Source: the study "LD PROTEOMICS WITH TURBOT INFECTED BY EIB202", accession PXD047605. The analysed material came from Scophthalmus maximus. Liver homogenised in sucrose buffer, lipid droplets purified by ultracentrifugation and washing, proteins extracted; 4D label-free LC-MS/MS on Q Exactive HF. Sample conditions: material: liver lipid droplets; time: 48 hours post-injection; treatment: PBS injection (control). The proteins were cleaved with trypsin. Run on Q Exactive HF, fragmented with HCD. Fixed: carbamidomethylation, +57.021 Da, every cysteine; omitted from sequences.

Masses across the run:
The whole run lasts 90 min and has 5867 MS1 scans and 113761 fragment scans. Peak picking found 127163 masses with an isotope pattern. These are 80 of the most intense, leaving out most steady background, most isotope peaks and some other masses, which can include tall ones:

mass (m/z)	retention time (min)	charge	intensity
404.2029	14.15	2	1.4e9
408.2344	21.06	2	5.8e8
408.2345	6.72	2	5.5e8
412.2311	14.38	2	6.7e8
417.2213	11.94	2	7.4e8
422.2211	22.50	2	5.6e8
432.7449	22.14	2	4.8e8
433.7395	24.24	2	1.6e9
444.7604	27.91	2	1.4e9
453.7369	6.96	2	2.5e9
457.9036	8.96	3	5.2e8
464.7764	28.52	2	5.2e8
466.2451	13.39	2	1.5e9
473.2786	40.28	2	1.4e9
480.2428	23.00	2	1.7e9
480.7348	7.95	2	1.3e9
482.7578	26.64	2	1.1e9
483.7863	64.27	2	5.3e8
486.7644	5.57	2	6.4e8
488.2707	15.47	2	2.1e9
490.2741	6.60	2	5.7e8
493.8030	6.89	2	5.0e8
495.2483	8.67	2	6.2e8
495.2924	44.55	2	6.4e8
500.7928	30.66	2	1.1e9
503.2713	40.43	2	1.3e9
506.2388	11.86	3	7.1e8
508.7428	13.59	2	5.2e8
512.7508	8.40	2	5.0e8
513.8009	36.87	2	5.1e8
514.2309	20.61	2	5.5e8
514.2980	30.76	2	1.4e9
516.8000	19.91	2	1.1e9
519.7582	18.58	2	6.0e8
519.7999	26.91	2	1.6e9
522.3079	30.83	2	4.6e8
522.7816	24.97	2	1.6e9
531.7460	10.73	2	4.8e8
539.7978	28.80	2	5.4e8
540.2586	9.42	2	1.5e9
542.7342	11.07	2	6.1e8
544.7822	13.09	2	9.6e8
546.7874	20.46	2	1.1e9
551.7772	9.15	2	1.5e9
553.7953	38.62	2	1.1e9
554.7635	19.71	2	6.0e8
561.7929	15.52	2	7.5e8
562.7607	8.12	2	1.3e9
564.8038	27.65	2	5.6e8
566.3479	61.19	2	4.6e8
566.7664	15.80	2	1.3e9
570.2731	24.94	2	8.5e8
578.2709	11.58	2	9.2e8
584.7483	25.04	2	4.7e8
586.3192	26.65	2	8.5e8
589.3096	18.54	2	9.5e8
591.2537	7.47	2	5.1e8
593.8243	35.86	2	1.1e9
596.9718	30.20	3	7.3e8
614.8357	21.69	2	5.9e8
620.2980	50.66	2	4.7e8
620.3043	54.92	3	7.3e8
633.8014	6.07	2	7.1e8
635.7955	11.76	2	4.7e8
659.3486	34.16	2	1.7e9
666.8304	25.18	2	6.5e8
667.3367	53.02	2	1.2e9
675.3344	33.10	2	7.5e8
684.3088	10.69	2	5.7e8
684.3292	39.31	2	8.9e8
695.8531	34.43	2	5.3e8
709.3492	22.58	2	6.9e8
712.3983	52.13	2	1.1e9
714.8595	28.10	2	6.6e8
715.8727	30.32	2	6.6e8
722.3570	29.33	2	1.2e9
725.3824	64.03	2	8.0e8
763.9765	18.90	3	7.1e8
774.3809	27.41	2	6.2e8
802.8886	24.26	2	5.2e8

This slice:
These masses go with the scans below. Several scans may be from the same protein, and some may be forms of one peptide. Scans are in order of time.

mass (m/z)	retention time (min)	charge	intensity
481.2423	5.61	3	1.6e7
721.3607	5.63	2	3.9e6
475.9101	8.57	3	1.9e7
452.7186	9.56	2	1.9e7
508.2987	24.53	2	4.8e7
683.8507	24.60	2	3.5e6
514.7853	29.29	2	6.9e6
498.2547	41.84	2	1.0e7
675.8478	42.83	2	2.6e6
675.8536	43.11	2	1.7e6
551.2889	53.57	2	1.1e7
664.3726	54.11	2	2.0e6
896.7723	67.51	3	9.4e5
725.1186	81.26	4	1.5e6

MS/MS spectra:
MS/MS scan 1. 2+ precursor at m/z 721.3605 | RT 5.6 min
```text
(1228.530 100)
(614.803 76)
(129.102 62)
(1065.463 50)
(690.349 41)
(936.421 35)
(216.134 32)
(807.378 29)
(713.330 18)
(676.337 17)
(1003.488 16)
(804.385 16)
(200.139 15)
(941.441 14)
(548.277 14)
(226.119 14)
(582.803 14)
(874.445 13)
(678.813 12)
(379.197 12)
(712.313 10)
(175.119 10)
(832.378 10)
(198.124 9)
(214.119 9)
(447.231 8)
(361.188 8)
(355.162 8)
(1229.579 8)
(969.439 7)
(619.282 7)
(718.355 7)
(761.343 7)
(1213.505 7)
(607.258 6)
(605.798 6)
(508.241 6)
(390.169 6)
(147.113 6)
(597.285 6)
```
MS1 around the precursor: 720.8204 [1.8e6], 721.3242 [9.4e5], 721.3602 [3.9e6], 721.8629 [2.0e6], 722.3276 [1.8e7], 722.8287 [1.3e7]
Best match: VNPQEGVVM[Oxidation]HSTK
P(correct): 99%
From: Bifunctional UDP-N-acetylglucosamine 2-epimerase/N-acetylmannosamine kinase (SMAX5B_007359, A0A2U9BPI2)
Interpreted peaks: y1-18 at 129.102, y1 at 147.113, b2 at 214.119, y11-64^2 at 582.803, y11-18^2 at 605.798, y11^2 at 614.803, y5 at 619.282, y6 at 718.355, y8 at 874.445, y9 at 1003.488
Looks chimeric with: SKYEEMQTSANR (2+, m/z 722.33): y1 at 175.119, b2 at 216.134, b3 at 379.197, y4 at 447.231, b4 at 508.241, y5 at 548.277, y6 at 676.337, y7 at 807.378, y8 at 936.421, y9 at 1065.463, y10 at 1228.530

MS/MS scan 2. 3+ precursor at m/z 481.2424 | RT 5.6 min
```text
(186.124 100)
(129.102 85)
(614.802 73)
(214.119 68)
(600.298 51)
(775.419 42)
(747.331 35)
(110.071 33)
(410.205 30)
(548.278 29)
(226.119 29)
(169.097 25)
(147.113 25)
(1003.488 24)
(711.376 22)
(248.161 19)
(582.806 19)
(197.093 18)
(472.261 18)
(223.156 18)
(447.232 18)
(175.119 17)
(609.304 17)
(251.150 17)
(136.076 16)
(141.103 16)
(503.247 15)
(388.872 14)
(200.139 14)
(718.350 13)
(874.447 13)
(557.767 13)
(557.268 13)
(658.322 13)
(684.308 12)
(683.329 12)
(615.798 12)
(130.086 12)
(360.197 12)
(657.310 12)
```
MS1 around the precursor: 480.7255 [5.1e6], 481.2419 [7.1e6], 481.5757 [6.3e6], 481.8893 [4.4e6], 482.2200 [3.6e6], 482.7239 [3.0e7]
The same neutral mass as scan 1, in a different charge state and at about the same time. Shared peaks include scan 1's b2, y1, y6, y8, y9 and y11^2.
Best match: VNPQEGVVM[Oxidation]HSTK
P(correct): 99%
From: Bifunctional UDP-N-acetylglucosamine 2-epimerase/N-acetylmannosamine kinase (SMAX5B_007359, A0A2U9BPI2)
Interpreted peaks: imm H at 110.071, y1-18 at 129.102, y1-17 at 130.086, y1 at 147.113, a2 at 186.124, b2-17 at 197.093, b2 at 214.119, int(PQ) at 226.119, y2 at 248.161, y11^3 at 410.205, y10-18^2 at 557.268, y10-17^2 at 557.767, y11-64^2 at 582.806, y11^2 at 614.802, y6 at 718.350, y8 at 874.447, y9 at 1003.488

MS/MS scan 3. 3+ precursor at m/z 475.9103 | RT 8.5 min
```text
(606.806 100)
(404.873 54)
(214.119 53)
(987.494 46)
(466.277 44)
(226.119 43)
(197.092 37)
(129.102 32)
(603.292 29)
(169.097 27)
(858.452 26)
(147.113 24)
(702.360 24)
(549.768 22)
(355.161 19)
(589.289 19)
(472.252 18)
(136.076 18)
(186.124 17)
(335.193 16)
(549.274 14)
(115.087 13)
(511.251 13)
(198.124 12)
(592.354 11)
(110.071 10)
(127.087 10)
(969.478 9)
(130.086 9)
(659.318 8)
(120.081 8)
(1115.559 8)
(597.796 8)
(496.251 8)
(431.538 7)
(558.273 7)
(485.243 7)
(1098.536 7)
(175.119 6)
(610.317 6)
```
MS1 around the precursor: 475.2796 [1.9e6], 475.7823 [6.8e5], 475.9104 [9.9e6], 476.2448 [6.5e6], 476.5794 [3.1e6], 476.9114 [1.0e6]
Against scan 2, the neutral mass is about 16.00 Da lighter. Shared peaks include scan 2's b2 and y1. Shifted by that mass, divided by the ion's charge: scan 2's y6 to 702.360, y8 to 858.452, y9 to 987.494, y11^2 to 606.806, y11^3 to 404.873.
Best match: VNPQEGVVMHSTK
P(correct): 99%
From: Bifunctional UDP-N-acetylglucosamine 2-epimerase/N-acetylmannosamine kinase (SMAX5B_007359, A0A2U9BPI2)
Interpreted peaks: imm H at 110.071, y1-18 at 129.102, y1-17 at 130.086, y1 at 147.113, a2 at 186.124, b2-17 at 197.092, int(PQ-28) at 198.124, b2 at 214.119, int(PQ) at 226.119, y3 at 335.193, int(PQE) at 355.161, y11^3 at 404.873, y4 at 472.252, y9-18^2 at 485.243, int(PQEGV) at 511.251, y10-18^2 at 549.274, y10-17^2 at 549.768, y11-18^2 at 597.796, y5 at 603.292, y11^2 at 606.806, int(PQEGVV) at 610.317, y6 at 702.360, y8 at 858.452, y9-18 at 969.478, y9 at 987.494, y10 at 1115.559

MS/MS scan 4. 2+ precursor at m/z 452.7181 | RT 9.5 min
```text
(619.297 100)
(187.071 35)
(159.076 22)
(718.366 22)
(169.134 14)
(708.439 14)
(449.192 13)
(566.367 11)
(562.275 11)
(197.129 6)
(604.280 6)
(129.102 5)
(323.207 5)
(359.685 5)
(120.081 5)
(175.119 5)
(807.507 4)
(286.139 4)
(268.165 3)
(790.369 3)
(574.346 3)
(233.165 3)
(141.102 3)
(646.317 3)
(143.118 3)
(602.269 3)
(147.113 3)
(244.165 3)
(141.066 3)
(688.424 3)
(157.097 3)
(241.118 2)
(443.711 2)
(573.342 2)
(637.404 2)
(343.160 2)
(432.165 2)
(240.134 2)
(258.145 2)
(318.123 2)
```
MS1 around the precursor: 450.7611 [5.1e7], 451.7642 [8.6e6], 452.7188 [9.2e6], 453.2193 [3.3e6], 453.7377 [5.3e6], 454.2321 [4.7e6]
Best match: DAVGLNCR
P(correct): 99%
From: Bifunctional UDP-N-acetylglucosamine 2-epimerase/N-acetylmannosamine kinase (SMAX5B_007359, A0A2U9BPI2)
Interpreted peaks: int(VG-28) at 129.102, int(VG) at 157.097, a2 at 159.076, y1 at 175.119, b2 at 187.071, a3 at 258.145, b3 at 286.139, y2-17 at 318.123, b4 at 343.160, y6^2 at 359.685, y3-17 at 432.165, precursor-18^2 at 443.711, y3 at 449.192, y4 at 562.275, y5-17 at 602.269, y5 at 619.297, y6 at 718.366

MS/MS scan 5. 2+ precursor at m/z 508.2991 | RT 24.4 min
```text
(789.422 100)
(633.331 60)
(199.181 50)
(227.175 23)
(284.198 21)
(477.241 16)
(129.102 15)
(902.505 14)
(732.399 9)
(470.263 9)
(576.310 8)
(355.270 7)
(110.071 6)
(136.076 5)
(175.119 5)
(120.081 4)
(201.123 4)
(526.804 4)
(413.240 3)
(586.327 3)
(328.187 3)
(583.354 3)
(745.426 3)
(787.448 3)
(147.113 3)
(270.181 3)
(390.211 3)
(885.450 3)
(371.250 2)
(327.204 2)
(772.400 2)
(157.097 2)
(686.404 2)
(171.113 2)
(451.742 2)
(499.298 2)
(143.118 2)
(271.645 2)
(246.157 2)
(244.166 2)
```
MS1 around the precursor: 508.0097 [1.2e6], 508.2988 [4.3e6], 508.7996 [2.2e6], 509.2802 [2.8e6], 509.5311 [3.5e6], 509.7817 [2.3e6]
Best match: ILGVGVSTGGR
P(correct): 99%
From: Bifunctional UDP-N-acetylglucosamine 2-epimerase/N-acetylmannosamine kinase (SMAX5B_007359, A0A2U9BPI2)
Interpreted peaks: int(GV-28) at 129.102, int(LG-28) at 143.118, int(GV) at 157.097, int(LG) at 171.113, y1 at 175.119, a2 at 199.181, b2 at 227.175, int(LGV) at 270.181, b3 at 284.198, int(LGVG) at 327.204, y4 at 390.211, y5 at 477.241, precursor-18^2 at 499.298, y6 at 576.310, y7 at 633.331, y8 at 732.399, y9-17 at 772.400, y9 at 789.422, y10 at 902.505

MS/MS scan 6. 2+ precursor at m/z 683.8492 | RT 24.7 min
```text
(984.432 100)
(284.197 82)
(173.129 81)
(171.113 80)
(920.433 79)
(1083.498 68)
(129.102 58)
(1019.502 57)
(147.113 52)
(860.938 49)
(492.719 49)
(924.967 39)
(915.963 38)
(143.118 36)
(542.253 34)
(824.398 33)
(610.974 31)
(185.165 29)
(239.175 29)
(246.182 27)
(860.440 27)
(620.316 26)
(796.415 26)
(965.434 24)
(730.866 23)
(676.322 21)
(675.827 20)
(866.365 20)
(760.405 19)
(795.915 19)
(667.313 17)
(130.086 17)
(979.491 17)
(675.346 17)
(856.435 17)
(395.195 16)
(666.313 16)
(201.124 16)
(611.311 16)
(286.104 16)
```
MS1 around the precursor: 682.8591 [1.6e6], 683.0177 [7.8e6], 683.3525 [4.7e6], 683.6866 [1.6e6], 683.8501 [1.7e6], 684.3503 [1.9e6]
Best match: VAIVCM[Oxidation]M[Oxidation]GNIVK
P(correct): 99%
From: Bifunctional UDP-N-acetylglucosamine 2-epimerase/N-acetylmannosamine kinase (SMAX5B_007359, A0A2U9BPI2)
Interpreted peaks: y1-18 at 129.102, y1-17 at 130.086, a2 at 143.118, y1 at 147.113, b2 at 171.113, y2 at 246.182, b3 at 284.197, y8^2 at 492.719, y9^2 at 542.253, y7-64 at 760.405, y7 at 824.398, y8-64 at 920.433, y8 at 984.432, y9-64 at 1019.502, y9 at 1083.498

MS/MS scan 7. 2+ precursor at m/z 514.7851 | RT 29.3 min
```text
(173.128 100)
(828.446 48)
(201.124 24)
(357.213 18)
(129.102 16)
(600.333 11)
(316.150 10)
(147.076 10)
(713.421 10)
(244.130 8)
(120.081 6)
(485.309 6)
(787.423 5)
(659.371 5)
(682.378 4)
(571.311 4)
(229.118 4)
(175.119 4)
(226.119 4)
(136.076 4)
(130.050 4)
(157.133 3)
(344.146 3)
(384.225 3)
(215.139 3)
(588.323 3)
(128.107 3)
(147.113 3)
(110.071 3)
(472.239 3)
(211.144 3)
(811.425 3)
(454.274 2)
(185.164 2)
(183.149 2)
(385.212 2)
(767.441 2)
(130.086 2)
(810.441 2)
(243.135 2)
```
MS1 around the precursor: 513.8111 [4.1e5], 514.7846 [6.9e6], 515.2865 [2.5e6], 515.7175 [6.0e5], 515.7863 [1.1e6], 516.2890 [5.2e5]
Best match: SIDLDKPLQ
P(correct): 99%
From: Bifunctional UDP-N-acetylglucosamine 2-epimerase/N-acetylmannosamine kinase (SMAX5B_007359, A0A2U9BPI2)
Interpreted peaks: y1-17 at 130.050, y1 at 147.076, a2 at 173.128, int(PL-28) at 183.149, b2 at 201.124, int(PL) at 211.144, int(ID) at 229.118, y2-17 at 243.135, int(DK) at 244.130, b3 at 316.150, int(DLD) at 344.146, y3 at 357.213, b7^2 at 385.212, int(DLDK) at 472.239, y4 at 485.309, y5 at 600.333, y6 at 713.421, y7-18 at 810.441, y7-17 at 811.425, y7 at 828.446

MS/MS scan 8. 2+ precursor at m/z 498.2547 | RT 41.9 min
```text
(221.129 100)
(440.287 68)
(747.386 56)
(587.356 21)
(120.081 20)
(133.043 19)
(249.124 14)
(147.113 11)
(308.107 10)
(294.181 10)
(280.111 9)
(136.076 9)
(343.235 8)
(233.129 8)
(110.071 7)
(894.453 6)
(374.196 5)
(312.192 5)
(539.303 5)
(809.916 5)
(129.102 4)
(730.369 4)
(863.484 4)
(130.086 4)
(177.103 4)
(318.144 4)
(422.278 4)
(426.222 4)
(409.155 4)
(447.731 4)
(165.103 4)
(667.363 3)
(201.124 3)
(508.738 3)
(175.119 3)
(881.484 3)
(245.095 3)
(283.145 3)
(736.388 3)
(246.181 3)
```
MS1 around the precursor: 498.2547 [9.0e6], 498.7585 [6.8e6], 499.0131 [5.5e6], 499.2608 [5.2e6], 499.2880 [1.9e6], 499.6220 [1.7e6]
Best match: TFCFPPVK
P(correct): 99%
From: Bifunctional UDP-N-acetylglucosamine 2-epimerase/N-acetylmannosamine kinase (SMAX5B_007359, A0A2U9BPI2)
Interpreted peaks: imm F at 120.081, y1-18 at 129.102, y1-17 at 130.086, imm C(cam) at 133.043, y1 at 147.113, a2 at 221.129, y2 at 246.181, b2 at 249.124, int(FC-28) at 280.111, y5^2 at 294.181, int(FC) at 308.107, y3 at 343.235, y6^2 at 374.196, b3 at 409.155, y4-18 at 422.278, y4 at 440.287, y7^2 at 447.731, y5 at 587.356, y6 at 747.386, y7 at 894.453
Looks chimeric with: IPYFNIHPM[Oxidation]PVQLNHR (4+, m/z 498.76): y1 at 175.119, y3 at 426.222, y4 at 539.303, y5 at 667.363, y7 at 863.484

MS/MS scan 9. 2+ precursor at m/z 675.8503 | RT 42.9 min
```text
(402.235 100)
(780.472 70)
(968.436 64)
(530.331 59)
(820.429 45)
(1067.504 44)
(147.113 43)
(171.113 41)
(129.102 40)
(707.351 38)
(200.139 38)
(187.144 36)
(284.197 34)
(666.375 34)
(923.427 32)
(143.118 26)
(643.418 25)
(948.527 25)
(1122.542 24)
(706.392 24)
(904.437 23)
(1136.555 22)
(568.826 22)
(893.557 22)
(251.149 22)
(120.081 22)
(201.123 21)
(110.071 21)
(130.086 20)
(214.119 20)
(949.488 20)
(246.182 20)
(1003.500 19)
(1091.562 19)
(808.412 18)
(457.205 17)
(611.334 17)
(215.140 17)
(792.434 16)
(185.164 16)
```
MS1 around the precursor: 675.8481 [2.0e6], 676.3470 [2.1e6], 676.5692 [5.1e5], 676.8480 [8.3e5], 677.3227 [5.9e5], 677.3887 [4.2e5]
Against scan 6, the neutral mass is about 16.00 Da lighter. Shared peaks include that scan's b2, b3, y1 and y2. Shifted by that mass: that scan's y7 to 808.412, y8 to 968.436, y9 to 1067.504.
Best match: VAIVCMM[Oxidation]GNIVK
P(correct): 55%
Alternative assignments: VAIVCM[Oxidation]MGNIVK - 45%
These differ only in where the modification sits.
From: Bifunctional UDP-N-acetylglucosamine 2-epimerase/N-acetylmannosamine kinase (SMAX5B_007359, A0A2U9BPI2)
Interpreted peaks, taking the likeliest candidate: y1-18 at 129.102, y1-17 at 130.086, a2 at 143.118, y1 at 147.113, b2 at 171.113, y2 at 246.182, b3 at 284.197, y5 at 530.331, y7 at 808.412, y8-64 at 904.437, y8 at 968.436, y9-64 at 1003.500, y9 at 1067.504

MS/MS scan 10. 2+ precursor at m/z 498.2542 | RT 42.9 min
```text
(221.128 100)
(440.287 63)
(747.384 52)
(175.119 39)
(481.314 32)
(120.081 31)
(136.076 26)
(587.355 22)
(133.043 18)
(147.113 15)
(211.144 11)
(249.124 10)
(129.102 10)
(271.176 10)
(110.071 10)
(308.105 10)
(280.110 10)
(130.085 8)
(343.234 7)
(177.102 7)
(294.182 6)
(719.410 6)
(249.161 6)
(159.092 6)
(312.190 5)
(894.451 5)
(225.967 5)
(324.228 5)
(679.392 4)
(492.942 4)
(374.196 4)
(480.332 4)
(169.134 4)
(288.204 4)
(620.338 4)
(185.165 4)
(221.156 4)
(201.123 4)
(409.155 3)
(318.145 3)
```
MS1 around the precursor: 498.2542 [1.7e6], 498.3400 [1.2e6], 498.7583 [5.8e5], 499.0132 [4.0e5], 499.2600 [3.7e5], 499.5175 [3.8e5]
The same precursor as scan 8. Recurring here: that scan's y1, y3, y4, y5, y5^2, y6, y6^2 and y7.
Best match: TFCFPPVK
P(correct): 99%
From: Bifunctional UDP-N-acetylglucosamine 2-epimerase/N-acetylmannosamine kinase (SMAX5B_007359, A0A2U9BPI2)
Interpreted peaks: imm F at 120.081, y1-18 at 129.102, y1-17 at 130.085, imm C(cam) at 133.043, y1 at 147.113, a2 at 221.128, b2 at 249.124, int(FC-28) at 280.110, y5^2 at 294.182, int(FC) at 308.105, y3 at 343.234, y6^2 at 374.196, b3 at 409.155, y4 at 440.287, y5 at 587.355, y6 at 747.384, y7 at 894.451

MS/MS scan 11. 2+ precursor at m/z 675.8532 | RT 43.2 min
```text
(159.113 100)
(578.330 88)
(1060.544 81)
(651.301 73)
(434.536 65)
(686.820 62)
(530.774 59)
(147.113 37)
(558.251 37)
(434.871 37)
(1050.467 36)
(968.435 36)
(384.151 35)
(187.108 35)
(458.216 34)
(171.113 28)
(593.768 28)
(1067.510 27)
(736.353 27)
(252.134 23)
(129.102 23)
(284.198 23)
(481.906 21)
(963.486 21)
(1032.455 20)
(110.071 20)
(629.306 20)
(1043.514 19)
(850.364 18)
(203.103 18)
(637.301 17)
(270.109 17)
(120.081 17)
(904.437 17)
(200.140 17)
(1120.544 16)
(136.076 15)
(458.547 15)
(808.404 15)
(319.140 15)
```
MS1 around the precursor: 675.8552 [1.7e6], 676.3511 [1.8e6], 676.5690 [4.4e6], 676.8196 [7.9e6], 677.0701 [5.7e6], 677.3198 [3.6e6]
Against scan 6, this peptide measures about 15.99 Da lighter. Recurring here: scan 6's b2, b3 and y1. Shifted by that mass: that scan's y7 to 808.404, y8 to 968.435, y9 to 1067.510.
Best match: VAIVCMM[Oxidation]GNIVK
P(correct): 50%
Alternative assignments: VAIVCM[Oxidation]MGNIVK - 40%
These differ only in where the modification sits.
From: Bifunctional UDP-N-acetylglucosamine 2-epimerase/N-acetylmannosamine kinase (SMAX5B_007359, A0A2U9BPI2)
Interpreted peaks, taking the likeliest candidate: y1-18 at 129.102, y1 at 147.113, b2 at 171.113, b3 at 284.198, y7 at 808.404, y8-64 at 904.437, y8 at 968.435, y9 at 1067.510

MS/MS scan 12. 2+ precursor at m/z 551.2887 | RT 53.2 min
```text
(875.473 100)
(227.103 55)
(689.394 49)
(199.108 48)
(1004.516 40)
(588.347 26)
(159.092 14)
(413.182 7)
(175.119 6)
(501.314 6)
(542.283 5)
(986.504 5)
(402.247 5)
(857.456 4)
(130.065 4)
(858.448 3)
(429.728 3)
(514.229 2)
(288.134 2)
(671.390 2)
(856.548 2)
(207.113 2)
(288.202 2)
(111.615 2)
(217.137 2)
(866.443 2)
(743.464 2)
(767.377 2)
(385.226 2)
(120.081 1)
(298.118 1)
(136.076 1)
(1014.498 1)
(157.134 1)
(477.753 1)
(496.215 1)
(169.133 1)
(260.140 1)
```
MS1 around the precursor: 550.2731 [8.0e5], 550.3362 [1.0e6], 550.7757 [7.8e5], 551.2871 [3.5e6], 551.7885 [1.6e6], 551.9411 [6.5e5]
Best match: PEWTSVNLR
P(correct): 99%
From: Bifunctional UDP-N-acetylglucosamine 2-epimerase/N-acetylmannosamine kinase (SMAX5B_007359, A0A2U9BPI2)
Interpreted peaks: imm W at 159.092, y1 at 175.119, a2 at 199.108, b2 at 227.103, int(WT-28) at 260.140, int(WT) at 288.134, y2 at 288.202, y3 at 402.247, b3 at 413.182, y7-17^2 at 429.728, b4-18 at 496.215, y4 at 501.314, b4 at 514.229, precursor-18^2 at 542.283, y5 at 588.347, y6-18 at 671.390, y6 at 689.394, y7-18 at 857.456, y7-17 at 858.448, y7 at 875.473, y8-18 at 986.504, y8 at 1004.516

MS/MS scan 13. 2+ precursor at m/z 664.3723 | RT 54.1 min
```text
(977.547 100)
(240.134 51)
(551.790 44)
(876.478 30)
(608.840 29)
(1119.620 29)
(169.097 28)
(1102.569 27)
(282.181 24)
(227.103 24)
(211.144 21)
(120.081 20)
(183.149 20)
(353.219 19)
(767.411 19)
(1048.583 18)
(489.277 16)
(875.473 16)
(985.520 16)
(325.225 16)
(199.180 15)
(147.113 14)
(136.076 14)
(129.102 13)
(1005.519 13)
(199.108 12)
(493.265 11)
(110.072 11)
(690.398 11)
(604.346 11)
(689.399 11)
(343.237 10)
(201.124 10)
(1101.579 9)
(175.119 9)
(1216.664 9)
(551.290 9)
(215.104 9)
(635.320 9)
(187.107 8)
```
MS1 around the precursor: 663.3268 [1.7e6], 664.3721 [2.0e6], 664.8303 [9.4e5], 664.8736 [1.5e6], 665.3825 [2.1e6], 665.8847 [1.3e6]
Relative to scan 12, this peptide measures about 226.17 Da heavier. Shared peaks include that scan's y1, y6 and y7.
Best match: LIPEWTSVNLR
P(correct): 90%
From: Bifunctional UDP-N-acetylglucosamine 2-epimerase/N-acetylmannosamine kinase (SMAX5B_007359, A0A2U9BPI2)
Interpreted peaks: y1 at 175.119, a2 at 199.180, y9^2 at 551.290, y6 at 689.399, y7 at 875.473, y9 at 1101.579

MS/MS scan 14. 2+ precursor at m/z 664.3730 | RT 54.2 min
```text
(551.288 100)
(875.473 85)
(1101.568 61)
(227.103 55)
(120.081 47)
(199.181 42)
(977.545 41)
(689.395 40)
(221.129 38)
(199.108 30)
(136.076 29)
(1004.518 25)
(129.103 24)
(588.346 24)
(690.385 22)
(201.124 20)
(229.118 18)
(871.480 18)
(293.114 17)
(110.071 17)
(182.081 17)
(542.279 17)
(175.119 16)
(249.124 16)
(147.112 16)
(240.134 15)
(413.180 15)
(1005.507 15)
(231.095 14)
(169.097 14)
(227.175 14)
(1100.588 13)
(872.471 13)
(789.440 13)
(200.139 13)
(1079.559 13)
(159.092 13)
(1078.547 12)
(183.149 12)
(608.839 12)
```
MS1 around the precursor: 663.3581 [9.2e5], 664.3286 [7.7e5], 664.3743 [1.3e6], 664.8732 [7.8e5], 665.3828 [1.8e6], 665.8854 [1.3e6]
Same precursor as scan 13 and at about the same time. Recurring here: scan 13's y1, y6, y7, y9 and y9^2.
Best match: LIPEWTSVNLR
P(correct): 99%
From: Bifunctional UDP-N-acetylglucosamine 2-epimerase/N-acetylmannosamine kinase (SMAX5B_007359, A0A2U9BPI2)
Interpreted peaks: imm W at 159.092, y1 at 175.119, int(PE-28) at 199.108, a2 at 199.181, int(PE) at 227.103, b2 at 227.175, int(PEW) at 413.180, y9-18^2 at 542.279, y9^2 at 551.288, y5 at 588.346, y6 at 689.395, y7 at 875.473, y8 at 1004.518, y9 at 1101.568

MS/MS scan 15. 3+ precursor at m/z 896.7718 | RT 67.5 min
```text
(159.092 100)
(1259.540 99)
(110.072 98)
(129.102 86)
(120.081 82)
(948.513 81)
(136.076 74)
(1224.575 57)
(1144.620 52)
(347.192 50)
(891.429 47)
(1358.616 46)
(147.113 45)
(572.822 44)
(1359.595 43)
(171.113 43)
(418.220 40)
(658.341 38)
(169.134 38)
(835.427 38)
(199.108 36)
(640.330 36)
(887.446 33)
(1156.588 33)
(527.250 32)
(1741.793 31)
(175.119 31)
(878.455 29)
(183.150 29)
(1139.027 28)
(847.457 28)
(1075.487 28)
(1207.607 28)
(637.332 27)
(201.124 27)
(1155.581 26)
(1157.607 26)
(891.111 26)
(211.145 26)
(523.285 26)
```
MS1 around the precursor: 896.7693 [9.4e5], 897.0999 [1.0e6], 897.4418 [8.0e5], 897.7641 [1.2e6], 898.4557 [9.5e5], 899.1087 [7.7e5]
Best match: TPISDALHLPVWVD[Dehydrated]NDGNCAALAEK
P(correct): 15%
Alternative assignments: TPISDALHLPVWVDND[Dehydrated]GNCAALAEK - 15%
These differ only in where the modification sits.
From: Bifunctional UDP-N-acetylglucosamine 2-epimerase/N-acetylmannosamine kinase (SMAX5B_007359, A0A2U9BPI2), if the peptide is right
Interpreted peaks, taking the likeliest candidate: imm H at 110.072, y1-18 at 129.102, y1 at 147.113, imm W at 159.092, a2 at 171.113, int(PI-28) at 183.150, b2 at 199.108, int(IS) at 201.124, int(PI) at 211.145, y3 at 347.192, b8^2 at 418.220, b10^2 at 523.285, b11^2 at 572.822, b8 at 835.427, b16^2 at 878.455, precursor-17^3 at 891.111, b9 at 948.513, b11 at 1144.620, y12 at 1259.540, y13 at 1358.616

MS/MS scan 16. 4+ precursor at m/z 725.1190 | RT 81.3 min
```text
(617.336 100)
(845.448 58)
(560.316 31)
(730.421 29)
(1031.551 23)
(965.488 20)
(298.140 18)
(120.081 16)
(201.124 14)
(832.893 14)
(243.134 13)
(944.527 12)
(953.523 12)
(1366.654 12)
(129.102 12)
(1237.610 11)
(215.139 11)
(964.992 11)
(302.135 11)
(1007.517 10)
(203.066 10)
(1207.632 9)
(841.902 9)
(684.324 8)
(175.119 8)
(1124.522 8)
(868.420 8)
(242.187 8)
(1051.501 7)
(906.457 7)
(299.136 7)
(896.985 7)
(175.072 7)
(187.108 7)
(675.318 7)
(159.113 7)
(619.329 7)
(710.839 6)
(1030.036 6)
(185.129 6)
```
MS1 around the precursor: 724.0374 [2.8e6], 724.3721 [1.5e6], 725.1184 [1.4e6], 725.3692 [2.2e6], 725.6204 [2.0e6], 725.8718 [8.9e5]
Best match: DSISQDIDHILETQSALSVDLGGTNLR
P(correct): 90%
From: Bifunctional UDP-N-acetylglucosamine 2-epimerase/N-acetylmannosamine kinase (SMAX5B_007359, A0A2U9BPI2)
Interpreted peaks: int(SV-28) at 159.113, a2 at 175.072, y1 at 175.119, int(AL) at 185.129, int(SV) at 187.108, int(SI) at 201.124, b2 at 203.066, int(LE-28) at 215.139, int(LE) at 243.134, b3-18 at 298.140, int(SVD) at 302.135, y5 at 560.316, y6 at 617.336, b12-17^2 at 675.318, y7 at 730.421, b15-18^2 at 832.893, b15^2 at 841.902, y8 at 845.448, b16-18^2 at 868.420, y10 at 1031.551, b10 at 1124.522, b11 at 1237.610, b12 at 1366.654

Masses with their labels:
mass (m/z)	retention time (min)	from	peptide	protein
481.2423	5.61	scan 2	VNPQEGVVM[Oxidation]HSTK	Bifunctional UDP-N-acetylglucosamine 2-epimerase/N-acetylmannosamine kinase (A0A2U9BPI2)
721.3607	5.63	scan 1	VNPQEGVVM[Oxidation]HSTK	Bifunctional UDP-N-acetylglucosamine 2-epimerase/N-acetylmannosamine kinase (A0A2U9BPI2)
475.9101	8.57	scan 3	VNPQEGVVMHSTK	Bifunctional UDP-N-acetylglucosamine 2-epimerase/N-acetylmannosamine kinase (A0A2U9BPI2)
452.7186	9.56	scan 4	DAVGLNCR	Bifunctional UDP-N-acetylglucosamine 2-epimerase/N-acetylmannosamine kinase (A0A2U9BPI2)
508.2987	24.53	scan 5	ILGVGVSTGGR	Bifunctional UDP-N-acetylglucosamine 2-epimerase/N-acetylmannosamine kinase (A0A2U9BPI2)
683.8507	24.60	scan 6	VAIVCM[Oxidation]M[Oxidation]GNIVK	Bifunctional UDP-N-acetylglucosamine 2-epimerase/N-acetylmannosamine kinase (A0A2U9BPI2)
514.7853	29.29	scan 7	SIDLDKPLQ	Bifunctional UDP-N-acetylglucosamine 2-epimerase/N-acetylmannosamine kinase (A0A2U9BPI2)
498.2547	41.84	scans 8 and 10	TFCFPPVK	Bifunctional UDP-N-acetylglucosamine 2-epimerase/N-acetylmannosamine kinase (A0A2U9BPI2)
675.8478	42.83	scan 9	VAIVCMM[Oxidation]GNIVK (site uncertain)	Bifunctional UDP-N-acetylglucosamine 2-epimerase/N-acetylmannosamine kinase (A0A2U9BPI2)
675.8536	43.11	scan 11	VAIVCMM[Oxidation]GNIVK (site uncertain)	Bifunctional UDP-N-acetylglucosamine 2-epimerase/N-acetylmannosamine kinase (A0A2U9BPI2)
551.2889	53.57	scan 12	PEWTSVNLR	Bifunctional UDP-N-acetylglucosamine 2-epimerase/N-acetylmannosamine kinase (A0A2U9BPI2)
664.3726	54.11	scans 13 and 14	LIPEWTSVNLR	Bifunctional UDP-N-acetylglucosamine 2-epimerase/N-acetylmannosamine kinase (A0A2U9BPI2)
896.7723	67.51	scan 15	TPISDALHLPVWVD[Dehydrated]NDGNCAALAEK (only a guess)	Bifunctional UDP-N-acetylglucosamine 2-epimerase/N-acetylmannosamine kinase (A0A2U9BPI2), if the peptide is right
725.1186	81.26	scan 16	DSISQDIDHILETQSALSVDLGGTNLR	Bifunctional UDP-N-acetylglucosamine 2-epimerase/N-acetylmannosamine kinase (A0A2U9BPI2)

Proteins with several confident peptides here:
- Scans 1, 2, 3, 4, 5, 6, 7, 8, 9, 10, 11, 12, 13, 14 and 16: 9 peptides of Bifunctional UDP-N-acetylglucosamine 2-epimerase/N-acetylmannosamine kinase (SMAX5B_007359, A0A2U9BPI2). These scans cover residues 425-433, 435-481 and 508-550 of its 1017 residues. Scan 15 may belong here too.